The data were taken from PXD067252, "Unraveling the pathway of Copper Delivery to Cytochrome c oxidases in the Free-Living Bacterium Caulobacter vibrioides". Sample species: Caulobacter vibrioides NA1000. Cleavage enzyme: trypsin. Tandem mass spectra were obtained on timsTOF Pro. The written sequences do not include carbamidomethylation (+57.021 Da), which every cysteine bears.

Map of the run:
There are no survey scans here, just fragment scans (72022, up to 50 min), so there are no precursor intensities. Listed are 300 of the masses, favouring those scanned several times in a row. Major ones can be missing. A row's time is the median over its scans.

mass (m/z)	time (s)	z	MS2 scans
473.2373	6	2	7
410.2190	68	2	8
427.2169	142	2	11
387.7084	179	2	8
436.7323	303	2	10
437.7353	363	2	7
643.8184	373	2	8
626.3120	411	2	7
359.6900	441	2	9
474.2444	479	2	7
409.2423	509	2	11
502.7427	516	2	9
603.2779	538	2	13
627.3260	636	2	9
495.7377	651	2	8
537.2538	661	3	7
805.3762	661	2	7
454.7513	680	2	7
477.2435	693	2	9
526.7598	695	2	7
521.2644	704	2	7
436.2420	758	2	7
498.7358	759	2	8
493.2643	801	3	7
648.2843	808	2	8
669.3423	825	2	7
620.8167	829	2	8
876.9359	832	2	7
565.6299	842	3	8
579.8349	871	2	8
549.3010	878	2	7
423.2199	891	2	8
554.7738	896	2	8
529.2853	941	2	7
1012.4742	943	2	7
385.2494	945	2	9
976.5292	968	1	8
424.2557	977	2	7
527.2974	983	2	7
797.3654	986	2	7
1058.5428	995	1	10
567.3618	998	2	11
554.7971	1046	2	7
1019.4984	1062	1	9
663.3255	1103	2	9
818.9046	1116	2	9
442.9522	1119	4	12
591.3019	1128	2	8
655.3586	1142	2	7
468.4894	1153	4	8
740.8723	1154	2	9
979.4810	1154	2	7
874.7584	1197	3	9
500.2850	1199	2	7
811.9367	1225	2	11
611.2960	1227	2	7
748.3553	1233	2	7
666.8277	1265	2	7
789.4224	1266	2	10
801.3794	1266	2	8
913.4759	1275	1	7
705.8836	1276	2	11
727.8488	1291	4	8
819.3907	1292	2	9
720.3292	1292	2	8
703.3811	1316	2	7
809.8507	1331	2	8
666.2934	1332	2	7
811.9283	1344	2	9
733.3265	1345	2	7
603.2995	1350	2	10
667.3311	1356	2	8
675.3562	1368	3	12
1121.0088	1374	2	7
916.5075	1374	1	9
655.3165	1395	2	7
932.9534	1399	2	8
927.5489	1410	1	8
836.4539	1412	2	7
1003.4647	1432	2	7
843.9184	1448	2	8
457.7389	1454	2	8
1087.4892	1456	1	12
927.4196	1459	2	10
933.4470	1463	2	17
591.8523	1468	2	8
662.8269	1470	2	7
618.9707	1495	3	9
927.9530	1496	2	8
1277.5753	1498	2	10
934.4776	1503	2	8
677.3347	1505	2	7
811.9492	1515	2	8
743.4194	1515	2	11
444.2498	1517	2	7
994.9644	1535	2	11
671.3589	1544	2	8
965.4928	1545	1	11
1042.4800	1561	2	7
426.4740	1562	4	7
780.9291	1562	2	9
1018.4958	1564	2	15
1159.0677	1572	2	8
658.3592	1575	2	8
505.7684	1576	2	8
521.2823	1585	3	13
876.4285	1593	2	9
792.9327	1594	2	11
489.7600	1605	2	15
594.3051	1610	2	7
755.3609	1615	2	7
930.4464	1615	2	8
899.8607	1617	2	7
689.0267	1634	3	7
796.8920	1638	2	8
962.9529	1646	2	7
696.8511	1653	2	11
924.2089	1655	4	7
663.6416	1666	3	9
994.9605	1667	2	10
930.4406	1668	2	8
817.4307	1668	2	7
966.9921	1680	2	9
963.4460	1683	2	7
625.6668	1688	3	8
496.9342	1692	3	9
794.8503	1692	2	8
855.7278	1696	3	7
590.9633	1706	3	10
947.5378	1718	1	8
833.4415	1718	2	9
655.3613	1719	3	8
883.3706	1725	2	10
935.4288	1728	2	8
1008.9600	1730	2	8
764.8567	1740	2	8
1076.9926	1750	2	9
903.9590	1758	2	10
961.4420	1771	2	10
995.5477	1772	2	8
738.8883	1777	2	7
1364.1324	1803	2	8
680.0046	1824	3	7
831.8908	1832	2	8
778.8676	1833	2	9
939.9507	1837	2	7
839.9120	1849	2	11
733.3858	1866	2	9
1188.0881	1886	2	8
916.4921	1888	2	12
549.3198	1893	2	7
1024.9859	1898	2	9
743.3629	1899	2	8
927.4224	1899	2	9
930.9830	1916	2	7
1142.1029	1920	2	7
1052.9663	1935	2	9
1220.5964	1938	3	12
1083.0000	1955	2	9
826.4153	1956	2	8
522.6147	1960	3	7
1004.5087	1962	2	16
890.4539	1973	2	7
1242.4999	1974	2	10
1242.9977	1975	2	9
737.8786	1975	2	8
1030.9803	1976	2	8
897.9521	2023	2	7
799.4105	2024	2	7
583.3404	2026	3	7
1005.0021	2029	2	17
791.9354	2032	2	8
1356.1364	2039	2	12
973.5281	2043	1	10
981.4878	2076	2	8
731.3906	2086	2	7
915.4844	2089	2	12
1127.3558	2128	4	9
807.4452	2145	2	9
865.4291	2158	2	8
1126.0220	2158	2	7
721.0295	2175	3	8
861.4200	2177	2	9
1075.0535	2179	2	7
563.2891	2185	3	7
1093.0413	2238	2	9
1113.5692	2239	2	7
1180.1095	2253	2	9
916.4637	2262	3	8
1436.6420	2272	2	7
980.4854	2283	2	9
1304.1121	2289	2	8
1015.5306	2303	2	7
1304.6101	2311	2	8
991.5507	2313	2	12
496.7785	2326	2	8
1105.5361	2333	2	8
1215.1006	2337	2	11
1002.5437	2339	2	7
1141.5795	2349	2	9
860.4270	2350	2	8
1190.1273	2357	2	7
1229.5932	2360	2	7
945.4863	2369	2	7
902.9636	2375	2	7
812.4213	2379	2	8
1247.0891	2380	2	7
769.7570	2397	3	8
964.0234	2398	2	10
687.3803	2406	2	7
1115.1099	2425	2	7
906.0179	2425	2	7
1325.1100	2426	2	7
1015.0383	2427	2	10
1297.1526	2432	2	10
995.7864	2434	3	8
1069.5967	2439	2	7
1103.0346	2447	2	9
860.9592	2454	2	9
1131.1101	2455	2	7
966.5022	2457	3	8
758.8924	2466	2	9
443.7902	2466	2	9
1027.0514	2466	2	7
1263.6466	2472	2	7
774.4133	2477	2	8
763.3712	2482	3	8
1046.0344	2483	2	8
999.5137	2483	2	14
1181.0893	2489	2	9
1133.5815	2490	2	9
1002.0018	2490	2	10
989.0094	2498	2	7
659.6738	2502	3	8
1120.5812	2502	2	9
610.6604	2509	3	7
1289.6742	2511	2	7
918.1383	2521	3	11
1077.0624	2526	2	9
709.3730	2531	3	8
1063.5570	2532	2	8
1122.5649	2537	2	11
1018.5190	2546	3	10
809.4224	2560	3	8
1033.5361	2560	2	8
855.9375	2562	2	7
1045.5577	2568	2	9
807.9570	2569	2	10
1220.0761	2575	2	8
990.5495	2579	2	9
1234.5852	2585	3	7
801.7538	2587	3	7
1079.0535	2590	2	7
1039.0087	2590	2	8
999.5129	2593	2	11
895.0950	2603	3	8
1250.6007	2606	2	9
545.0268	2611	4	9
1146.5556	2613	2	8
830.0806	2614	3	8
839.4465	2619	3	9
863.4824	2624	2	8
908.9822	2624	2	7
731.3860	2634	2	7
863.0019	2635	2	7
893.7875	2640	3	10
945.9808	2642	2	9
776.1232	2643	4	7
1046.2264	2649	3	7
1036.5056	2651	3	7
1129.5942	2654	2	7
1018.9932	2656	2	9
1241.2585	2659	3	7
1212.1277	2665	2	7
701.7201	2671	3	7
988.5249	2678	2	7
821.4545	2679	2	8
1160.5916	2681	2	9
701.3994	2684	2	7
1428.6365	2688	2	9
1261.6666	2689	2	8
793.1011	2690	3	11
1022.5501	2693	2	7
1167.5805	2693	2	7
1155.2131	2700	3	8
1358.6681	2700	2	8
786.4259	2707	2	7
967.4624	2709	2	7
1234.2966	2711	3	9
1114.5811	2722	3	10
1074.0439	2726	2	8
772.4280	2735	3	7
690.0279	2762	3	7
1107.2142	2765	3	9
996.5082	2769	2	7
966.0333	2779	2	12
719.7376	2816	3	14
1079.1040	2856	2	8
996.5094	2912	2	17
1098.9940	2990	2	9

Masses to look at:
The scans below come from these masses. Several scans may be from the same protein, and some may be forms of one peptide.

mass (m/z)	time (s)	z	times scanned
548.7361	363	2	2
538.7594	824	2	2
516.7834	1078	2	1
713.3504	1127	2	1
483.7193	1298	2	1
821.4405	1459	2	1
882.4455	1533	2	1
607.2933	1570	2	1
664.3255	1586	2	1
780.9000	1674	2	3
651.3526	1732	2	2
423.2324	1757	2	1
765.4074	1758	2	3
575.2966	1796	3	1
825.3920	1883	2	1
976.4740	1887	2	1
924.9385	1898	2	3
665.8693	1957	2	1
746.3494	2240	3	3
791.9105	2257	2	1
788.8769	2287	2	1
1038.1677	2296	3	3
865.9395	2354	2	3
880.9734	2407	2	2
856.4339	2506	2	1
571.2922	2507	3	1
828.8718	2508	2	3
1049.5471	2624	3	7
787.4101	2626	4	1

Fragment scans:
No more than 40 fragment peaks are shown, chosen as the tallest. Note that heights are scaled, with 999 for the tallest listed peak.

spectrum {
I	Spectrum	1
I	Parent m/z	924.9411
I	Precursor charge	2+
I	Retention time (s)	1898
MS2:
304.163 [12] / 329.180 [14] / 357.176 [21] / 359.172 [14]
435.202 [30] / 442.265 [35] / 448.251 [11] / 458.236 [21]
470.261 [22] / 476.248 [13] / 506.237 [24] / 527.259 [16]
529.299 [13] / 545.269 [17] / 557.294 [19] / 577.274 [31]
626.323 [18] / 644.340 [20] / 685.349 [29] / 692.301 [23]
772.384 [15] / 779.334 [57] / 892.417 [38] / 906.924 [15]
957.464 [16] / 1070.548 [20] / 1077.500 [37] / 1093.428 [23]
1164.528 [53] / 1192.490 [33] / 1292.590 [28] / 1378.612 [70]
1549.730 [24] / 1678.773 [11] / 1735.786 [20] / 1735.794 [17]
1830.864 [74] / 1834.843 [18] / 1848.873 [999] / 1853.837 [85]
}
Candidates:
* LGEGLSQSGQLSDAAMER, high, 99%
Fragment matches:
m/z 304.163: y(2)+
m/z 435.202: y(3)+
m/z 506.237: y(4)+
m/z 577.274: y(5)+
m/z 692.301: y(6)+
m/z 779.334: y(7)+
m/z 892.417: y(8)+
m/z 1077.500: y(10)+
m/z 1164.528: y(11)+
m/z 1292.590: y(12)+
m/z 1549.730: y(15)+
m/z 1678.773: y(16)+
m/z 1735.794: y(17)+
m/z 357.176: b(4)+
m/z 470.261: b(5)+
m/z 557.294: b(6)+
m/z 685.349: b(7)+
m/z 772.384: b(8)+
m/z 957.464: b(10)+
m/z 1070.548: b(11)+
m/z 329.180: a(4)+
m/z 442.265: a(5)+
m/z 529.299: a(6)+
m/z 1848.873: p+

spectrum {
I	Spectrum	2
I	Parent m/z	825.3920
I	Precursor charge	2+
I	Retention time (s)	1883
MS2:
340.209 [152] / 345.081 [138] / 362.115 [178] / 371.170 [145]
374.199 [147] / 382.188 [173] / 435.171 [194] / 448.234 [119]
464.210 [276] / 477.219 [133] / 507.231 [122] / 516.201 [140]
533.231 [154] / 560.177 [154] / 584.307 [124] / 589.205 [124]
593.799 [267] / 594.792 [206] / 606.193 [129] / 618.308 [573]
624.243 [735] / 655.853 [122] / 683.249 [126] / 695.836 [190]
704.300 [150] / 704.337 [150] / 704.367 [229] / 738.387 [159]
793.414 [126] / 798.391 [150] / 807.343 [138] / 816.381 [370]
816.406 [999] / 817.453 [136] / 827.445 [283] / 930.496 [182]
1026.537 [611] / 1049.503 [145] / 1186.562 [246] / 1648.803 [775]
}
Candidates:
* YVSNCPLPTPSGAMR, fairly high, 90%
Fragment matches:
m/z 618.308: y(6)+
m/z 816.406: y(8)+
m/z 1026.537: y(10)+
m/z 1186.562: y(11)+
m/z 593.799: y(11)++
m/z 464.210: b(4)+
m/z 624.243: b(5)+
m/z 798.391: y(8)-H2O+
m/z 816.381: p-H2O++
m/z 362.115: internal SNC

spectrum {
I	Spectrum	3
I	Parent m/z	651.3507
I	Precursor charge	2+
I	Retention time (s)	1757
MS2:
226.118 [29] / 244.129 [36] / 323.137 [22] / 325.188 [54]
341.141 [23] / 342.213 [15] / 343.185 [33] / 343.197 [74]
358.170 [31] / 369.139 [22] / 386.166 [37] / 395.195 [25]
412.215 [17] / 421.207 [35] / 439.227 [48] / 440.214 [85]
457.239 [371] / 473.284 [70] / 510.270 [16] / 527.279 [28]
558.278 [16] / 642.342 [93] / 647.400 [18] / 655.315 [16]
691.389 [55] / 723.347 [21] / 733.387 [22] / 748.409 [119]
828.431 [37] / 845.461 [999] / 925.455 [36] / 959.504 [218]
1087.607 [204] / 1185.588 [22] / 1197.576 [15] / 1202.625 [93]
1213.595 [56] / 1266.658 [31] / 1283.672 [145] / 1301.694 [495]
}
Candidates:
* VDKNPGFAGQLR, high, 99%
Fragment matches:
m/z 473.284: y(4)+
m/z 691.389: y(6)+
m/z 748.409: y(7)+
m/z 845.461: y(8)+
m/z 959.504: y(9)+
m/z 1087.607: y(10)+
m/z 1202.625: y(11)+
m/z 343.197: b(3)+
m/z 457.239: b(4)+
m/z 828.431: y(8)-NH3+
m/z 1185.588: y(11)-NH3+
m/z 325.188: b(3)-H2O+
m/z 439.227: b(4)-H2O+
m/z 440.214: b(4)-NH3+
m/z 642.342: p-H2O++
m/z 1301.694: p+
m/z 244.129: internal DK
m/z 358.170: internal DKN

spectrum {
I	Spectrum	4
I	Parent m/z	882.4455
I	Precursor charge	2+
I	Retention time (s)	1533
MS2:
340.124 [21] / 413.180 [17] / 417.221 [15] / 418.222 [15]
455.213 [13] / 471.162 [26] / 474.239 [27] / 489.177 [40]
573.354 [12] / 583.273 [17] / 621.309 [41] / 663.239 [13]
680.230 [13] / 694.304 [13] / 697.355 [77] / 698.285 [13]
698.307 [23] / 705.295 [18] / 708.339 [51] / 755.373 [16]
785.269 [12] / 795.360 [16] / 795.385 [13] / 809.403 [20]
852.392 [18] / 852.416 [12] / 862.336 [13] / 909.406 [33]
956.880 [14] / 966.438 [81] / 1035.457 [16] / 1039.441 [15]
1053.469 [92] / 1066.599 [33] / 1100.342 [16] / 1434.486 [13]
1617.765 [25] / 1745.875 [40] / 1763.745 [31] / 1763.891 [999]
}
Candidates:
* LAADPDDHEARLELAK, fairly high, 90%
Fragment matches:
m/z 573.354: y(5)+
m/z 1066.599: y(9)+
m/z 697.355: y(12)++
m/z 583.273: b(6)+
m/z 698.307: b(7)+
m/z 1035.457: b(10)+
m/z 1617.765: b(15)+
m/z 809.403: b(15)++
m/z 708.339: b(13)-H2O++
m/z 1763.891: p+

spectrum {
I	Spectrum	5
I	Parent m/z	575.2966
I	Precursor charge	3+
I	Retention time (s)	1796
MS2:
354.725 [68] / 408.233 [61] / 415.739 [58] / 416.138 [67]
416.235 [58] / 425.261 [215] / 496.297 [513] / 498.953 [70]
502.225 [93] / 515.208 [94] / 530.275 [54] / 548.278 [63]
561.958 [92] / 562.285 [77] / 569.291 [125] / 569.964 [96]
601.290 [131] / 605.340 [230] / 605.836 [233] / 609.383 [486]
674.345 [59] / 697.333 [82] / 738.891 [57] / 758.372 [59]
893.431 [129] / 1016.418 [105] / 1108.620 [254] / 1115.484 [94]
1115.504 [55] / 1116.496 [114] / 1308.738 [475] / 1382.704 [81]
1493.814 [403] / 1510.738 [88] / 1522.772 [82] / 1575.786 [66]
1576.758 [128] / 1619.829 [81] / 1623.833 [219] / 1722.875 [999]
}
Candidates:
* DDGQVTRDEVIAHLR, high, 99%
Fragment matches:
m/z 425.261: y(3)+
m/z 496.297: y(4)+
m/z 609.383: y(5)+
m/z 354.725: y(6)++
m/z 1108.620: y(9)+
m/z 605.340: y(10)++
m/z 1308.738: y(11)+
m/z 1493.814: y(13)+
m/z 416.138: b(4)+
m/z 515.208: b(5)+
m/z 1016.418: b(9)+
m/z 1115.504: b(10)+
m/z 408.233: y(3)-NH3+
m/z 738.891: y(13)-NH3++
m/z 569.291: p-H2O+++
m/z 502.225: internal TRDE
m/z 605.836: y(10)++ isotope

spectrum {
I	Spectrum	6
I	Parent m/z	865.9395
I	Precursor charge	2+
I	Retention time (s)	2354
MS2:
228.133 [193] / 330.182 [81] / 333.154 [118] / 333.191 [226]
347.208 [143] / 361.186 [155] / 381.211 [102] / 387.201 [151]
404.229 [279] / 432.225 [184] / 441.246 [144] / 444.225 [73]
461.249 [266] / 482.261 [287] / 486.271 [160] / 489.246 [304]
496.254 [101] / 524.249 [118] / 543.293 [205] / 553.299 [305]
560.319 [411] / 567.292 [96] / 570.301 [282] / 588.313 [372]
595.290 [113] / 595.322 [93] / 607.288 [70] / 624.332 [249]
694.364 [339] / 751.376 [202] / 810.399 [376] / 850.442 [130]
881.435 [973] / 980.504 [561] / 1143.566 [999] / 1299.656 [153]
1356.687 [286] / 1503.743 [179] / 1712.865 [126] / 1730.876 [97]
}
Candidates:
* GVAFGGVYVADAAATYAK, high, 99%
Fragment matches:
m/z 381.211: y(3)+
m/z 482.261: y(4)+
m/z 553.299: y(5)+
m/z 624.332: y(6)+
m/z 810.399: y(8)+
m/z 881.435: y(9)+
m/z 980.504: y(10)+
m/z 1143.566: y(11)+
m/z 1299.656: y(13)+
m/z 1356.687: y(14)+
m/z 1503.743: y(15)+
m/z 228.133: b(3)+
m/z 432.225: b(5)+
m/z 489.246: b(6)+
m/z 588.313: b(7)+
m/z 751.376: b(8)+
m/z 850.442: b(9)+
m/z 570.301: b(7)-H2O+
m/z 404.229: a(5)+
m/z 461.249: a(6)+
m/z 560.319: a(7)+
m/z 1730.876: p+
m/z 333.154: internal AFGG
m/z 361.186: internal FGGV

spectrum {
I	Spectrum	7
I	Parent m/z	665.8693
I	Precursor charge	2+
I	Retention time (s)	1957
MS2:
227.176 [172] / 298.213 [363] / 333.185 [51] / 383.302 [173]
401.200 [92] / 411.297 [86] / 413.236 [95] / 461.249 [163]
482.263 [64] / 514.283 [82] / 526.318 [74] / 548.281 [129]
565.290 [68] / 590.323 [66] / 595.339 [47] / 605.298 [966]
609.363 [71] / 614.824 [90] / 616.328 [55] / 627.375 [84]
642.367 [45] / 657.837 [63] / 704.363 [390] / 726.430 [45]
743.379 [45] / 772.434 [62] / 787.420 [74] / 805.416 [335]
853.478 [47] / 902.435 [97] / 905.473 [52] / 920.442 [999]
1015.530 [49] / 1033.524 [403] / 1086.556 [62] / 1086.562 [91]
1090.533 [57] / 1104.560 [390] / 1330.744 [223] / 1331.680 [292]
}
Candidates:
* ILAIDTVGSGAASR, high, 99%
Fragment matches:
m/z 333.185: y(3)+
m/z 461.249: y(5)+
m/z 548.281: y(6)+
m/z 605.298: y(7)+
m/z 704.363: y(8)+
m/z 805.416: y(9)+
m/z 920.442: y(10)+
m/z 1033.524: y(11)+
m/z 1104.560: y(12)+
m/z 227.176: b(2)+
m/z 298.213: b(3)+
m/z 411.297: b(4)+
m/z 526.318: b(5)+
m/z 627.375: b(6)+
m/z 726.430: b(7)+
m/z 787.420: y(9)-H2O+
m/z 902.435: y(10)-H2O+
m/z 1015.530: y(11)-H2O+
m/z 1086.556: y(12)-H2O+
m/z 609.363: b(6)-H2O+
m/z 383.302: a(4)+
m/z 401.200: internal AIDT
m/z 413.236: internal LAID

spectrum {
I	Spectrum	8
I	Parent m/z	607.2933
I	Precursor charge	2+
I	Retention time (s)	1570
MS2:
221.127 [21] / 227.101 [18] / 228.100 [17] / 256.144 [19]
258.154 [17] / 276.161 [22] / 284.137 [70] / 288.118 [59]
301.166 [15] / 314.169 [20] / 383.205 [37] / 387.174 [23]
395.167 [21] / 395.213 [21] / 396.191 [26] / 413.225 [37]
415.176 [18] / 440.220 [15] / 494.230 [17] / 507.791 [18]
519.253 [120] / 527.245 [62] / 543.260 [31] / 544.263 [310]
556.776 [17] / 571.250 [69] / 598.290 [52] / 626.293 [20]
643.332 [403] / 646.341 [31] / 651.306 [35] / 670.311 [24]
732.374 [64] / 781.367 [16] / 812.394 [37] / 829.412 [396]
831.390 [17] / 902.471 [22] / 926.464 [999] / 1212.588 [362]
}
Candidates:
* TGEPWVMHTR, high, 99%
Fragment matches:
m/z 413.225: y(3)+
m/z 544.263: y(4)+
m/z 643.332: y(5)+
m/z 829.412: y(6)+
m/z 926.464: y(7)+
m/z 288.118: b(3)+
m/z 571.250: b(5)+
m/z 258.154: y(2)-H2O+
m/z 395.213: y(3)-H2O+
m/z 519.253: y(8)-H2O++
m/z 598.290: p-H2O++
m/z 227.101: internal EP
m/z 256.144: internal PW-CO
m/z 284.137: internal PW
m/z 383.205: internal PWV
m/z 651.306: internal PWVMH

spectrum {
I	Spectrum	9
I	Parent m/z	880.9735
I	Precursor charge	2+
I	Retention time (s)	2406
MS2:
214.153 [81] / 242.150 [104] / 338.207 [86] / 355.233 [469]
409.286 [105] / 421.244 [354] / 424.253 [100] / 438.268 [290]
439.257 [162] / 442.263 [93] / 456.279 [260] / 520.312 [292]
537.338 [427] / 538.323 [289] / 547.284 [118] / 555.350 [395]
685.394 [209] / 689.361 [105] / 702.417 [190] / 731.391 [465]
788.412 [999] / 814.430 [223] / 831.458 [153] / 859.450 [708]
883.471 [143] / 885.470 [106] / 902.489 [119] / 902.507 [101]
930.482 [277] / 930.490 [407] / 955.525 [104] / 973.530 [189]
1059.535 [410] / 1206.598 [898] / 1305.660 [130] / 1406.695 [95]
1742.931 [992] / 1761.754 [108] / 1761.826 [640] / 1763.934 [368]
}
Candidates:
* QLLTVFEAAGPTSEVAK, high, 99%
Fragment matches:
m/z 731.391: y(7)+
m/z 788.412: y(8)+
m/z 859.450: y(9)+
m/z 930.490: y(10)+
m/z 1059.535: y(11)+
m/z 1206.598: y(12)+
m/z 1305.660: y(13)+
m/z 242.150: b(2)+
m/z 355.233: b(3)+
m/z 456.279: b(4)+
m/z 555.350: b(5)+
m/z 702.417: b(6)+
m/z 831.458: b(7)+
m/z 973.530: b(9)+
m/z 338.207: b(3)-NH3+
m/z 438.268: b(4)-H2O+
m/z 439.257: b(4)-NH3+
m/z 537.338: b(5)-H2O+
m/z 538.323: b(5)-NH3+
m/z 685.394: b(6)-NH3+
m/z 814.430: b(7)-NH3+
m/z 885.470: b(8)-NH3+
m/z 955.525: b(9)-H2O+
m/z 214.153: a(2)+

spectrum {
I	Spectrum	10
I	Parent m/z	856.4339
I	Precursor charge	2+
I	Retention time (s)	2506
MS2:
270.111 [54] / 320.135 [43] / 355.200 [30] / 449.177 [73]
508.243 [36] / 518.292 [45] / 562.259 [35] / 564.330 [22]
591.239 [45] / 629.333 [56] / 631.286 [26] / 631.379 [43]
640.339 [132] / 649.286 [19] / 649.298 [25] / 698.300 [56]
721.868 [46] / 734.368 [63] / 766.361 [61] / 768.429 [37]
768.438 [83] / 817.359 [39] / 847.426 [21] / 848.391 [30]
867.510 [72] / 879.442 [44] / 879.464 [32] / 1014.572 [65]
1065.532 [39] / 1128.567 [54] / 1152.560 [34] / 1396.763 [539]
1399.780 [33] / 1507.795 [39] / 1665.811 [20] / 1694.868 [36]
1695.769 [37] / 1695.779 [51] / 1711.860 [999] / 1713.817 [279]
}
Candidates:
* DAEPGDIFVHIETLR, high, 99%
Fragment matches:
m/z 518.292: y(4)+
m/z 631.379: y(5)+
m/z 768.438: y(6)+
m/z 867.510: y(7)+
m/z 1014.572: y(8)+
m/z 564.330: y(9)++
m/z 1396.763: y(12)+
m/z 698.300: b(7)+
m/z 1507.795: y(13)-H2O+
m/z 847.426: p-H2O++
m/z 1711.860: p+
m/z 270.111: internal PGD
m/z 629.333: internal PGDIFV

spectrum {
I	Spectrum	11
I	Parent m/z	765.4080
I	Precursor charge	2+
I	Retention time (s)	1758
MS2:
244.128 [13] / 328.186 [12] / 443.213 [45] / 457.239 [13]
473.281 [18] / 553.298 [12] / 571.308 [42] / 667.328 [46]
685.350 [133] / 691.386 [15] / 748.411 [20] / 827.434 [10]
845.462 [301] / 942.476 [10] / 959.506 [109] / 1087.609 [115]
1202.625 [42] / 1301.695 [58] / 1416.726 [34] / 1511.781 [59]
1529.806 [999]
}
Compared with scan 3, the neutral mass is about 228.11 Da heavier. Shared peaks include that scan's y(4)+, y(6)+, y(7)+, y(8)+, y(9)+, y(10)+ and y(11)+. Shifted by that mass: scan 3's b(3)+ to 571.308 (b(5)+ here), b(4)+ to 685.350 (b(6)+ here).
Candidates:
* IDVDKNPGFAGQLR, high, 99%
Fragment matches:
m/z 473.281: y(4)+
m/z 691.386: y(6)+
m/z 748.411: y(7)+
m/z 845.462: y(8)+
m/z 959.506: y(9)+
m/z 1087.609: y(10)+
m/z 1202.625: y(11)+
m/z 1301.695: y(12)+
m/z 1416.726: y(13)+
m/z 328.186: b(3)+
m/z 443.213: b(4)+
m/z 571.308: b(5)+
m/z 685.350: b(6)+
m/z 942.476: y(9)-NH3+
m/z 553.298: b(5)-H2O+
m/z 1529.806: p+
m/z 244.128: internal DK
m/z 457.239: internal VDKN

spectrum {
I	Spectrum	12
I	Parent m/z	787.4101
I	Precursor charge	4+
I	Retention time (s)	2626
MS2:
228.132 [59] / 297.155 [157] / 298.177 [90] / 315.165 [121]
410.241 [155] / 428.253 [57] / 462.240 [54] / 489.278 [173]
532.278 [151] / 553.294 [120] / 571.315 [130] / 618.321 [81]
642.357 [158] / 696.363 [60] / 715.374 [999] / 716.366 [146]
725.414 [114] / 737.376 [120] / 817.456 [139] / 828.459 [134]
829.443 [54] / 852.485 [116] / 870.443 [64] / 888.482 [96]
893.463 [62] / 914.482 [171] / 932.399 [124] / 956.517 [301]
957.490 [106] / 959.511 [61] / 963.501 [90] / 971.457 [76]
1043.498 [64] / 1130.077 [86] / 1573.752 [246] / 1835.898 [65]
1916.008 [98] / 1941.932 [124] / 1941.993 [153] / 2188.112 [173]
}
Candidates:
* VQSIPTVYAFVDGRPVDAFQGALPESQVR, fairly high, 90%
Fragment matches:
m/z 489.278: y(4)+
m/z 618.321: y(5)+
m/z 715.374: y(6)+
m/z 828.459: y(7)+
m/z 956.517: y(9)+
m/z 1941.993: y(18)+
m/z 2188.112: y(20)+
m/z 1130.077: y(21)++
m/z 228.132: b(2)+
m/z 315.165: b(3)+
m/z 428.253: b(4)+
m/z 725.414: b(7)+
m/z 888.482: b(8)+
m/z 959.511: b(9)+
m/z 1916.008: b(18)+
m/z 297.155: b(3)-H2O+
m/z 410.241: b(4)-H2O+
m/z 914.482: b(17)-NH3++
m/z 298.177: internal SIP
m/z 532.278: internal PTVYA

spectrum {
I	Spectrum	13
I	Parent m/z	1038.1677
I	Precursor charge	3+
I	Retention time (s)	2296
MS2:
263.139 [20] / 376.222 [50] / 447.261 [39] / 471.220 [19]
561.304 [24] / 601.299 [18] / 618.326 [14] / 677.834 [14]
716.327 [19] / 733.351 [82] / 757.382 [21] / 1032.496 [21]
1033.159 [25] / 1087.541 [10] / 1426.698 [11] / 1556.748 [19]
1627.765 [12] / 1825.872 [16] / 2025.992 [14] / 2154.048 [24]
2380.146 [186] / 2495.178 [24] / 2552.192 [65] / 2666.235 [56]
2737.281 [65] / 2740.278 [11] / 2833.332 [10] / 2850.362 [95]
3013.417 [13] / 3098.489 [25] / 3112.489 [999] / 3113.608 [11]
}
Candidates:
* VYLANGDPEGAAEVVAMAPADAKDPDLDAAR, fairly high, 90%
Fragment matches:
m/z 757.382: y(7)+
m/z 677.834: y(13)++
m/z 1627.765: y(16)+
m/z 2025.992: y(20)+
m/z 2154.048: y(22)+
m/z 2380.146: y(24)+
m/z 2495.178: y(25)+
m/z 2552.192: y(26)+
m/z 2666.235: y(27)+
m/z 2737.281: y(28)+
m/z 2850.362: y(29)+
m/z 3013.417: y(30)+
m/z 263.139: b(2)+
m/z 376.222: b(3)+
m/z 447.261: b(4)+
m/z 561.304: b(5)+
m/z 618.326: b(6)+
m/z 733.351: b(7)+
m/z 1556.748: b(16)+
m/z 2833.332: y(29)-NH3+
m/z 601.299: b(6)-NH3+
m/z 716.327: b(7)-NH3+
m/z 1032.496: p-NH3+++
m/z 3112.489: p+

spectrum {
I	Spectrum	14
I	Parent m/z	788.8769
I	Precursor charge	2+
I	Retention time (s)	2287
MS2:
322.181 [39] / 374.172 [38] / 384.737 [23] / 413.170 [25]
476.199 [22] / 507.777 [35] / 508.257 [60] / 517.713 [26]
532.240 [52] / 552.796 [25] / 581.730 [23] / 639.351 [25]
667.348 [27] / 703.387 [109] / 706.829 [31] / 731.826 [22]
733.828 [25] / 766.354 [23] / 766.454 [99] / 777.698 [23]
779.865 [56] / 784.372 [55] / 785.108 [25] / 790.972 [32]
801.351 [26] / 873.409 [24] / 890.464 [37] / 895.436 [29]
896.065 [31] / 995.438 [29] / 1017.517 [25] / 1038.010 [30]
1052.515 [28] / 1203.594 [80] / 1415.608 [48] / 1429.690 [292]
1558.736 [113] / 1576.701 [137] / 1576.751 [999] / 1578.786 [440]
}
Candidates:
* FPEGEQANPVWFR, fairly high, 90%
Fragment matches:
m/z 1017.517: y(8)+
m/z 1203.594: y(10)+
m/z 1429.690: y(12)+
m/z 374.172: b(3)+
m/z 706.829: y(12)-NH3++
m/z 1576.751: p+

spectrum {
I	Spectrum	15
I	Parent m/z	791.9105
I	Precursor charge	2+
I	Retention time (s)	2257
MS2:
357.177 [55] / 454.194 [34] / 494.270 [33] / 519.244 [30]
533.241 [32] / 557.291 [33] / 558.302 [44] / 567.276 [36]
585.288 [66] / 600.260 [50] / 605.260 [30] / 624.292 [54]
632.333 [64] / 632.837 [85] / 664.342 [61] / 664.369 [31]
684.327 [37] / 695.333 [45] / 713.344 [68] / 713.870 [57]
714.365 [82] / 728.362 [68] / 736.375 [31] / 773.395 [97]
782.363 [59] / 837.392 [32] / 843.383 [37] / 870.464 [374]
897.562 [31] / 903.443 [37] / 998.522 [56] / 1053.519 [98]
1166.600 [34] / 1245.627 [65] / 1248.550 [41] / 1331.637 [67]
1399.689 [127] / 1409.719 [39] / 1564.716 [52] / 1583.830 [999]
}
Candidates:
* GGLEDLQPGDDVLVR, low, 60%
* another sequence or form, low, 40%
Fragment matches:
m/z 870.464: y(8)+
m/z 998.522: y(9)+
m/z 357.177: b(4)+
m/z 585.288: b(6)+
m/z 713.344: b(7)+
m/z 454.194: b(5)-H2O+
m/z 567.276: b(6)-H2O+
m/z 695.333: b(7)-H2O+
m/z 557.291: a(6)+

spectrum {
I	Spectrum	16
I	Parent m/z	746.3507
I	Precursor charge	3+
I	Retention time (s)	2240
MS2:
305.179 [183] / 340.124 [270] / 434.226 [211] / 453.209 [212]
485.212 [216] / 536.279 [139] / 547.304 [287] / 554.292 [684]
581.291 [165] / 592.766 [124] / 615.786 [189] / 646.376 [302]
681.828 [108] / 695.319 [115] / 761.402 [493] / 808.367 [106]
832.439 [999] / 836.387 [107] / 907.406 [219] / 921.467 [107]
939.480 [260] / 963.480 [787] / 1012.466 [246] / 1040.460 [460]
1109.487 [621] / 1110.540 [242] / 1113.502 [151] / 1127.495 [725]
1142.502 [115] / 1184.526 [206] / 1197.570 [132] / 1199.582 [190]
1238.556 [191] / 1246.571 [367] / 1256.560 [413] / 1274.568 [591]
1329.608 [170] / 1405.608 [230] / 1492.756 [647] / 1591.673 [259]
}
Candidates:
* SDHIKDGTDASFMADVIEASK, high, 99%
Fragment matches:
m/z 305.179: y(3)+
m/z 434.226: y(4)+
m/z 547.304: y(5)+
m/z 646.376: y(6)+
m/z 761.402: y(7)+
m/z 832.439: y(8)+
m/z 963.480: y(9)+
m/z 1110.540: y(10)+
m/z 1197.570: y(11)+
m/z 340.124: b(3)+
m/z 453.209: b(4)+
m/z 485.212: b(9)++
m/z 1040.460: b(10)+
m/z 1127.495: b(11)+
m/z 1274.568: b(12)+
m/z 1405.608: b(13)+
m/z 1591.673: b(15)+
m/z 836.387: b(8)-H2O+
m/z 1109.487: b(11)-H2O+
m/z 1256.560: b(12)-H2O+
m/z 1012.466: a(10)+
m/z 1246.571: a(12)+

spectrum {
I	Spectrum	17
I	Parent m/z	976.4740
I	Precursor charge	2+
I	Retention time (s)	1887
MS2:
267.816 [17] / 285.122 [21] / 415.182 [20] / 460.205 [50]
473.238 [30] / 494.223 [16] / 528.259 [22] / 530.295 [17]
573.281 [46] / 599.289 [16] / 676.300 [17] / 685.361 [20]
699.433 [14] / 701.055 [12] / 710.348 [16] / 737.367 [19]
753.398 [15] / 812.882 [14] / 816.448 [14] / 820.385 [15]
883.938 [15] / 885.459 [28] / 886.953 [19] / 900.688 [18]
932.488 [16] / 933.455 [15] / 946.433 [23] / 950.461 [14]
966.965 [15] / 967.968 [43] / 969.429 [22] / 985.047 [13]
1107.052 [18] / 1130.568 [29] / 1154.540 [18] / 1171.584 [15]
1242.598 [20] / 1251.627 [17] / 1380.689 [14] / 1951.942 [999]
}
Candidates:
* WCLIHATHINATETER, fairly high, 90%
Fragment matches:
m/z 820.385: y(7)+
m/z 933.455: y(8)+
m/z 1171.584: y(10)+
m/z 1242.598: y(11)+
m/z 460.205: b(3)+
m/z 573.281: b(4)+
m/z 710.348: b(5)+
m/z 1154.540: y(10)-NH3+
m/z 967.968: p-NH3++
m/z 1951.942: p+

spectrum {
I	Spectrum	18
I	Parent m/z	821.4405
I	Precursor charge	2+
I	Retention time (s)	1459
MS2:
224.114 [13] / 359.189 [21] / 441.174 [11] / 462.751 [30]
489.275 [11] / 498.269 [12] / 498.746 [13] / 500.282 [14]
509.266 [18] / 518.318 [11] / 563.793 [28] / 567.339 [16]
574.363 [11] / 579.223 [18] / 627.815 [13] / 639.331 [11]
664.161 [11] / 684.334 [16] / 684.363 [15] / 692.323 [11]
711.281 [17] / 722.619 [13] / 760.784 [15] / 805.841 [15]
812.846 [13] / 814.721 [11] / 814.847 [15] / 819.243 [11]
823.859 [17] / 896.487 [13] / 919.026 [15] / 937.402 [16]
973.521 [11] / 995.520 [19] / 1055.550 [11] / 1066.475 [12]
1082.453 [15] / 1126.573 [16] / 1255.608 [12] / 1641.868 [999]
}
Candidates:
* RPLAESQAAAMQIQK, fairly high, 90%
Fragment matches:
m/z 462.751: b(9)++
m/z 498.269: b(10)++
m/z 1126.573: b(11)+
m/z 563.793: b(11)++
m/z 627.815: b(12)++
m/z 684.363: b(13)++

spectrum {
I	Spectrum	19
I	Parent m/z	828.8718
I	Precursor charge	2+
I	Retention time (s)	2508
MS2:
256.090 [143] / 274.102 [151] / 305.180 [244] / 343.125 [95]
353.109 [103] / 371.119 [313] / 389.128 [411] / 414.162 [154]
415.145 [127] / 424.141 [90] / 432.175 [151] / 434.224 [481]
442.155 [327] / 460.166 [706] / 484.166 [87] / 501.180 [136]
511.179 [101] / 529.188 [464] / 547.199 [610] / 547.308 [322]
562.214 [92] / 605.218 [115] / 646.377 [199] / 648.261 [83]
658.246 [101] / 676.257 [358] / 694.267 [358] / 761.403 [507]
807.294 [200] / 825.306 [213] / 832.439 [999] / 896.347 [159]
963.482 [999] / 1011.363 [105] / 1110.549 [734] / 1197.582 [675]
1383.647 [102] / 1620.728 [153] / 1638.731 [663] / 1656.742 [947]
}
Compared with scan 16, the neutral mass is about 580.30 Da lighter. Shared peaks include that scan's y(4)+, y(5)+, y(6)+, y(7)+, y(8)+, y(9)+, y(10)+ and y(11)+. Shifted by that mass: scan 16's b(10)+ to 460.166 (b(5)+ here), b(11)+ to 547.199 (b(6)+ here), b(12)+ to 694.267 (b(7)+ here), b(13)+ to 825.306 (b(8)+ here), b(15)+ to 1011.363 (b(10)+ here).
Candidates:
* DGTDASFMADVIEASK, high, 99%
Fragment matches:
m/z 305.180: y(3)+
m/z 434.224: y(4)+
m/z 547.308: y(5)+
m/z 646.377: y(6)+
m/z 761.403: y(7)+
m/z 832.439: y(8)+
m/z 963.482: y(9)+
m/z 1110.549: y(10)+
m/z 1197.582: y(11)+
m/z 1383.647: y(13)+
m/z 274.102: b(3)+
m/z 389.128: b(4)+
m/z 460.166: b(5)+
m/z 547.199: b(6)+
m/z 694.267: b(7)+
m/z 825.306: b(8)+
m/z 896.347: b(9)+
m/z 1011.363: b(10)+
m/z 256.090: b(3)-H2O+
m/z 371.119: b(4)-H2O+
m/z 442.155: b(5)-H2O+
m/z 529.188: b(6)-H2O+
m/z 676.257: b(7)-H2O+
m/z 807.294: b(8)-H2O+
m/z 432.175: a(5)+
m/z 1656.742: p+

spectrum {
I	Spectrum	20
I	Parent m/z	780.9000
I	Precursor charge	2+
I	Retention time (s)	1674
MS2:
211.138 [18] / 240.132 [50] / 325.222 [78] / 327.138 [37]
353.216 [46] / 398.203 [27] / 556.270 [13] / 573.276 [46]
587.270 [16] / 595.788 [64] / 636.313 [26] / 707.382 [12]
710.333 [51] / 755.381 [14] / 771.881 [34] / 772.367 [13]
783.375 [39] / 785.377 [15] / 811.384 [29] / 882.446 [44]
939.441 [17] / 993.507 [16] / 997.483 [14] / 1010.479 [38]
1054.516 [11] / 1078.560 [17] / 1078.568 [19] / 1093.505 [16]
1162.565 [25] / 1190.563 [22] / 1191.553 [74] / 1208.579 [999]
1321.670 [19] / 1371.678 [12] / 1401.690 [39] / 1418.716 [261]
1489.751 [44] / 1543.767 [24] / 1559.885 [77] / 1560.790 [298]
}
Candidates: no confident match

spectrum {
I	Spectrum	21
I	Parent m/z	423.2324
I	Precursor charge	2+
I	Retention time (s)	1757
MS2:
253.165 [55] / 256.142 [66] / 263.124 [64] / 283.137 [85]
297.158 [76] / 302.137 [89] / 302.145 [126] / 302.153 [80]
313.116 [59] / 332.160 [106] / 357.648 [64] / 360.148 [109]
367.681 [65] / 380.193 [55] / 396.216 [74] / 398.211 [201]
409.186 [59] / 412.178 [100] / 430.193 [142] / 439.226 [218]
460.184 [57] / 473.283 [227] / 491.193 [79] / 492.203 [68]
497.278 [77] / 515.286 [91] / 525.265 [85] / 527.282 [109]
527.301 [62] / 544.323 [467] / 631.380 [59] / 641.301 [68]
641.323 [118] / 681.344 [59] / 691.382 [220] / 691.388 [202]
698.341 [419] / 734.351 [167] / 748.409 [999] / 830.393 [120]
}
Compared with scan 3, this peptide measures about 456.24 Da lighter. The peaks in common include scan 3's y(4)+, y(6)+ and y(7)+.
Candidates:
* PGFAGQLR, high, 98%
Fragment matches:
m/z 473.283: y(4)+
m/z 544.323: y(5)+
m/z 691.388: y(6)+
m/z 748.409: y(7)+
m/z 302.153: b(3)+
m/z 527.301: y(5)-NH3+

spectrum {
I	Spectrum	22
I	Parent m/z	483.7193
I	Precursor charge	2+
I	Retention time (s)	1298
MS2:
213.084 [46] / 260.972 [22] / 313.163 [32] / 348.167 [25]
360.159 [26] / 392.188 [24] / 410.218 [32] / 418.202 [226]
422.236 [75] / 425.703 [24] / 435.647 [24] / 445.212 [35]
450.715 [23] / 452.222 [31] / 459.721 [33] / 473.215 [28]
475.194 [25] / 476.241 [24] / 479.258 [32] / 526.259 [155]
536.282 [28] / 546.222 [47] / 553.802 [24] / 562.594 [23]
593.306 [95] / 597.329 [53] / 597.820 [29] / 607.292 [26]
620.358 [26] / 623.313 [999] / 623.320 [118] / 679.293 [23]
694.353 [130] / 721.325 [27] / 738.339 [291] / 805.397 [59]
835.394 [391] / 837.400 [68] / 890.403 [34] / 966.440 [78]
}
Candidates:
* MPDPYSTR, high, 99%
Fragment matches:
m/z 526.259: y(4)+
m/z 623.313: y(5)+
m/z 738.339: y(6)+
m/z 835.394: y(7)+
m/z 418.202: y(7)++
m/z 213.084: internal PD

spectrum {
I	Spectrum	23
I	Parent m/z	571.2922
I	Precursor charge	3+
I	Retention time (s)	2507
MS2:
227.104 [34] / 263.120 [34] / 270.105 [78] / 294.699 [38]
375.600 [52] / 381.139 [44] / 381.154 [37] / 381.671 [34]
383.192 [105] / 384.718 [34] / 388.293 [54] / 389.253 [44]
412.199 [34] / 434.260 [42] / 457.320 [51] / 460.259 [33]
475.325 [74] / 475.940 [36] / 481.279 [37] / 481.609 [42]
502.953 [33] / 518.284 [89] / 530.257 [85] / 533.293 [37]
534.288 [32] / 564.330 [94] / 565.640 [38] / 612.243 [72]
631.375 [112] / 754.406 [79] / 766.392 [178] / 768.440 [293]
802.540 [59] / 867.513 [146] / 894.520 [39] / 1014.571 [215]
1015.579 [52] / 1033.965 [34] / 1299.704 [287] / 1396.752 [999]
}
Same neutral mass as scan 10, at another charge and at about the same time. Recurring here: scan 10's y(4)+, y(5)+, y(6)+, y(7)+, y(8)+, y(9)++ and y(12)+.
Candidates:
* DAEPGDIFVHIETLR, high, 99%
Fragment matches:
m/z 389.253: y(3)+
m/z 518.284: y(4)+
m/z 631.375: y(5)+
m/z 768.440: y(6)+
m/z 384.718: y(6)++
m/z 867.513: y(7)+
m/z 434.260: y(7)++
m/z 1014.571: y(8)+
m/z 564.330: y(9)++
m/z 1299.704: y(11)+
m/z 1396.752: y(12)+
m/z 754.406: y(13)-H2O++
m/z 227.104: internal EP
m/z 383.192: internal PGDI
m/z 530.257: internal PGDIF
m/z 1015.579: y(8)+ isotope

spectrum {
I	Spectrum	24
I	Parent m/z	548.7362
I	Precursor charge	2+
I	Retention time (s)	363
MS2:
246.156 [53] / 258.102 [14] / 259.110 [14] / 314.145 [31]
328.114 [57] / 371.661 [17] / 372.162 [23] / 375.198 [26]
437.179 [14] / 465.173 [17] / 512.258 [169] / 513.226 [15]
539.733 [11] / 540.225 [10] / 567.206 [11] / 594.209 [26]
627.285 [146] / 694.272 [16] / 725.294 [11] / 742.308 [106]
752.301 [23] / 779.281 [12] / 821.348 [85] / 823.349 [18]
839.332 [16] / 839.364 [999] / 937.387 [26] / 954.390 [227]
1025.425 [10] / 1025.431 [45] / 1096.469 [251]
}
Candidates:
* AADPDDHEAR, high, 99%
Fragment matches:
m/z 246.156: y(2)+
m/z 375.198: y(3)+
m/z 512.258: y(4)+
m/z 627.285: y(5)+
m/z 314.145: y(5)++
m/z 742.308: y(6)+
m/z 371.661: y(6)++
m/z 839.364: y(7)+
m/z 954.390: y(8)+
m/z 1025.431: y(9)+
m/z 513.226: y(9)++
m/z 725.294: y(6)-NH3+
m/z 821.348: y(7)-H2O+
m/z 567.206: b(6)-H2O+
m/z 539.733: p-H2O++
m/z 540.225: p-NH3++
m/z 1096.469: p+
m/z 328.114: internal DPD
m/z 465.173: internal PDDH

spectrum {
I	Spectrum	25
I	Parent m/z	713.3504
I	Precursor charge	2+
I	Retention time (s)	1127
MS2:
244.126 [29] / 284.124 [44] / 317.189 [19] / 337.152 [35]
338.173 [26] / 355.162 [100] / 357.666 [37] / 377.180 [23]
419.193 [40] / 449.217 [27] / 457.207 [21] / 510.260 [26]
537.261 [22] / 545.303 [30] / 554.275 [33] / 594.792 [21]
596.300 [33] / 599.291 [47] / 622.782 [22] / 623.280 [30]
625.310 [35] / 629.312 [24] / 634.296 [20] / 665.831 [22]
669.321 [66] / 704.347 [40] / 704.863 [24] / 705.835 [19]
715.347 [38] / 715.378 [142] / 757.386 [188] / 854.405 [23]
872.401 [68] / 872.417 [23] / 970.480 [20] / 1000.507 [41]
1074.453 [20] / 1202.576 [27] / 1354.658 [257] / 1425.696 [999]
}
Candidates:
* APADAKDPDLDAAR, high, 99%
Fragment matches:
m/z 317.189: y(3)+
m/z 545.303: y(5)+
m/z 757.386: y(7)+
m/z 872.417: y(8)+
m/z 1000.507: y(9)+
m/z 629.312: y(12)++
m/z 1354.658: y(13)+
m/z 355.162: b(4)+
m/z 669.321: b(7)+
m/z 854.405: y(8)-H2O+
m/z 337.152: b(4)-H2O+
m/z 537.261: b(6)-NH3+
m/z 704.347: p-H2O++
m/z 1425.696: p+
m/z 284.124: internal PAD

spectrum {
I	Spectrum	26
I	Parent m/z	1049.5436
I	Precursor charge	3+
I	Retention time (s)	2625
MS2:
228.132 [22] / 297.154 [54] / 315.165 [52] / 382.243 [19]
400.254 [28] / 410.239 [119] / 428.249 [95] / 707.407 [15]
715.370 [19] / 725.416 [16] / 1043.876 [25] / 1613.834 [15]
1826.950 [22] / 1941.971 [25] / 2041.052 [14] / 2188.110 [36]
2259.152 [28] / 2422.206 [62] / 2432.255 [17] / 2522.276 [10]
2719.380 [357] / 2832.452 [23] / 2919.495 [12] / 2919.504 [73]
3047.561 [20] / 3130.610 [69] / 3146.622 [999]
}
The same neutral mass as scan 12, at another charge and at about the same time. Recurring here: scan 12's b(2)+, b(3)+, b(4)+, b(7)+, y(6)+, y(18)+ and y(20)+.
Candidates:
* VQSIPTVYAFVDGRPVDAFQGALPESQVR, fairly high, 90%
Fragment matches:
m/z 715.370: y(6)+
m/z 1613.834: y(15)+
m/z 1826.950: y(17)+
m/z 1941.971: y(18)+
m/z 2041.052: y(19)+
m/z 2188.110: y(20)+
m/z 2259.152: y(21)+
m/z 2422.206: y(22)+
m/z 2719.380: y(25)+
m/z 2832.452: y(26)+
m/z 2919.504: y(27)+
m/z 3047.561: y(28)+
m/z 228.132: b(2)+
m/z 315.165: b(3)+
m/z 428.249: b(4)+
m/z 725.416: b(7)+
m/z 2432.255: b(23)+
m/z 297.154: b(3)-H2O+
m/z 410.239: b(4)-H2O+
m/z 707.407: b(7)-H2O+
m/z 400.254: a(4)+
m/z 1043.876: p-NH3+++
m/z 3146.622: p+

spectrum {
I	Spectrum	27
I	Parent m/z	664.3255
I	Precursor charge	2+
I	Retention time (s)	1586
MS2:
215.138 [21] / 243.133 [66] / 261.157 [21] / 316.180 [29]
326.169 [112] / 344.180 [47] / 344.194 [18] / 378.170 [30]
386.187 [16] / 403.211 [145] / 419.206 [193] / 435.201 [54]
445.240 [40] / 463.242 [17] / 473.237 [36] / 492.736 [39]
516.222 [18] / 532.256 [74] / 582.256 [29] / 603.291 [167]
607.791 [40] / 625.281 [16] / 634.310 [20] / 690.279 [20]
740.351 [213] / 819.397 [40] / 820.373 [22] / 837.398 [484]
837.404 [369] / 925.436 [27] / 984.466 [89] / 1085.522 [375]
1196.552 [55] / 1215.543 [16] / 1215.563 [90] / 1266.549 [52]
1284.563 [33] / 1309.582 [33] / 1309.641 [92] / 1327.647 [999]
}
Candidates:
* IETFPHAEPMR, high, 99%
Fragment matches:
m/z 403.211: y(3)+
m/z 532.256: y(4)+
m/z 603.291: y(5)+
m/z 740.351: y(6)+
m/z 837.404: y(7)+
m/z 419.206: y(7)++
m/z 984.466: y(8)+
m/z 492.736: y(8)++
m/z 1085.522: y(9)+
m/z 607.791: y(10)++
m/z 243.133: b(2)+
m/z 344.180: b(3)+
m/z 925.436: b(8)+
m/z 386.187: y(3)-NH3+
m/z 819.397: y(7)-H2O+
m/z 820.373: y(7)-NH3+
m/z 1196.552: y(10)-H2O+
m/z 326.169: b(3)-H2O+
m/z 473.237: b(4)-H2O+
m/z 215.138: a(2)+
m/z 1327.647: p+
m/z 435.201: internal PHAE

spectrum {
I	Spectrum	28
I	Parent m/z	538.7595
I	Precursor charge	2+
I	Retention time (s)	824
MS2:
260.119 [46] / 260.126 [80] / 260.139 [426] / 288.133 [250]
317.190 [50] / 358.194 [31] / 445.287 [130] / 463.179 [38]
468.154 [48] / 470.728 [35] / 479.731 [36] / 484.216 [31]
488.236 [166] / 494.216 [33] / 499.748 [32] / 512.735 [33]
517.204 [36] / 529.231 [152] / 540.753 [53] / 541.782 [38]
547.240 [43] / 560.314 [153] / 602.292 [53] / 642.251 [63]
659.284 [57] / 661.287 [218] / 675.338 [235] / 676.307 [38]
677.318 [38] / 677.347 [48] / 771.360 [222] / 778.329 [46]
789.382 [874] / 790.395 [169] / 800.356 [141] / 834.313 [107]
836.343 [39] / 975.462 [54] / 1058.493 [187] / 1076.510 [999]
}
Candidates:
* TWNDDAARK, high, 99%
Fragment matches:
m/z 445.287: y(4)+
m/z 560.314: y(5)+
m/z 675.338: y(6)+
m/z 789.382: y(7)+
m/z 975.462: y(8)+
m/z 488.236: y(8)++
m/z 288.133: b(2)+
m/z 517.204: b(4)+
m/z 260.139: a(2)+
m/z 1076.510: p+

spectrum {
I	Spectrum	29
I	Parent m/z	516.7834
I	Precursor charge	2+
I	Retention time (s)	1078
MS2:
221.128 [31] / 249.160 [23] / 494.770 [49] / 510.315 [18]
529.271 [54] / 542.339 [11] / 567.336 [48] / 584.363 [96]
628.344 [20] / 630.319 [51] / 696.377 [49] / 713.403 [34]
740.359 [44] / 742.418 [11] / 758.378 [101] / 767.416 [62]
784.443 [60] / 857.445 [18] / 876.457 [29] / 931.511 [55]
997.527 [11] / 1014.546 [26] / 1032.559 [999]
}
Candidates:
* TFAEGPVRR, high, 99%
Fragment matches:
m/z 584.363: y(5)+
m/z 713.403: y(6)+
m/z 784.443: y(7)+
m/z 931.511: y(8)+
m/z 510.315: y(4)-NH3+
m/z 567.336: y(5)-NH3+
m/z 696.377: y(6)-NH3+
m/z 767.416: y(7)-NH3+
m/z 221.128: a(2)+
m/z 1032.559: p+

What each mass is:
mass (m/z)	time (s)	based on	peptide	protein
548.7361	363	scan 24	AADPDDHEAR	Thioredoxin (A0A0H3C5Z7)
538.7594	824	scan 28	TWNDDAARK	Thioredoxin (A0A0H3C5Z7)
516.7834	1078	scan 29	TFAEGPVRR	cspD
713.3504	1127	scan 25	APADAKDPDLDAAR	Thioredoxin (A0A0H3C5Z7)
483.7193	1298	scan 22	MPDPYSTR	PEP phosphonomutase related enzyme (A0A0H3CAU0)
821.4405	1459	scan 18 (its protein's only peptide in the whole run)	RPLAESQAAAMQIQK	TonB-dependent receptor (A0A0H3C715) (rests on one peptide)
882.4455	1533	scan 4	LAADPDDHEARLELAK	Thioredoxin (A0A0H3C5Z7)
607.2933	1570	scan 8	TGEPWVMHTR	Conserved hypothetical cytosolic protein (A0A0H3C9C8)
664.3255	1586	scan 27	IETFPHAEPMR	Exopolyphosphatase GppA (A0A0H3C8J7)
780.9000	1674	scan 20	not assigned	-
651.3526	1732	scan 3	VDKNPGFAGQLR	Thioredoxin (A0A0H3C5Z7)
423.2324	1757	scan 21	PGFAGQLR	Thioredoxin (A0A0H3C5Z7)
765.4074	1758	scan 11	IDVDKNPGFAGQLR	Thioredoxin (A0A0H3C5Z7)
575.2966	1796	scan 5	DDGQVTRDEVIAHLR	PEP phosphonomutase related enzyme (A0A0H3CAU0)
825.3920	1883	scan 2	YVSNCPLPTPSGAMR	apaG
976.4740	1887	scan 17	WCLIHATHINATETER	N-formimino-L-glutamate deiminase (A0A0H3C6Y1)
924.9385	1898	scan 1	LGEGLSQSGQLSDAAMER	Exopolyphosphatase GppA (A0A0H3C8J7)
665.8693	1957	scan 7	ILAIDTVGSGAASR	Conserved hypothetical cytosolic protein (A0A0H3C9C8)
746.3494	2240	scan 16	SDHIKDGTDASFMADVIEASK	Thioredoxin (A0A0H3C5Z7)
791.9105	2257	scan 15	GGLEDLQPGDDVLVR (uncertain)	cspD, if the peptide is right
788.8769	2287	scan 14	FPEGEQANPVWFR	Exopolyphosphatase GppA (A0A0H3C8J7)
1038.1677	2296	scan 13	VYLANGDPEGAAEVVAMAPADAKDPDLDAAR	Thioredoxin (A0A0H3C5Z7)
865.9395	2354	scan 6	GVAFGGVYVADAAATYAK	nuoN
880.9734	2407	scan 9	QLLTVFEAAGPTSEVAK	Thioredoxin (A0A0H3C5Z7)
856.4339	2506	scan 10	DAEPGDIFVHIETLR	cspD
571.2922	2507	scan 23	DAEPGDIFVHIETLR	cspD
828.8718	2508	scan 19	DGTDASFMADVIEASK	Thioredoxin (A0A0H3C5Z7)
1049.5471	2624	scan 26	VQSIPTVYAFVDGRPVDAFQGALPESQVR	Thioredoxin (A0A0H3C5Z7)
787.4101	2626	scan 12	VQSIPTVYAFVDGRPVDAFQGALPESQVR	Thioredoxin (A0A0H3C5Z7)

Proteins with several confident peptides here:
- Scans 1, 14 and 27: 3 peptides of Exopolyphosphatase GppA (CCNA_01686, A0A0H3C8J7). These scans cover residues 59-76, 205-217 and 227-237 of its 368 residues.
- Scans 3, 4, 9, 11, 12, 13, 16, 19, 21, 24, 25, 26 and 28: 12 peptides of Thioredoxin (CCNA_00109, A0A0H3C5Z7). These scans cover residues 14-34, 73-115, 173-203, 223-238 and 262-287 of its 299 residues.
- Scans 5 and 22: 2 peptides of PEP phosphonomutase related enzyme (CCNA_01980, A0A0H3CAU0). These scans cover residues 1-8 and 57-71 of its 255 residues.
- Scans 7 and 8: 2 peptides of Conserved hypothetical cytosolic protein (CCNA_02249, A0A0H3C9C8). These scans cover residues 24-33 and 62-75 of its 132 residues.
- Scans 10, 23 and 29: 2 peptides of Cold shock protein cspD (cspD, A0A0H3C7D5). These scans cover residues 102-110 and 148-162 of its 196 residues. Scan 15 may belong here too.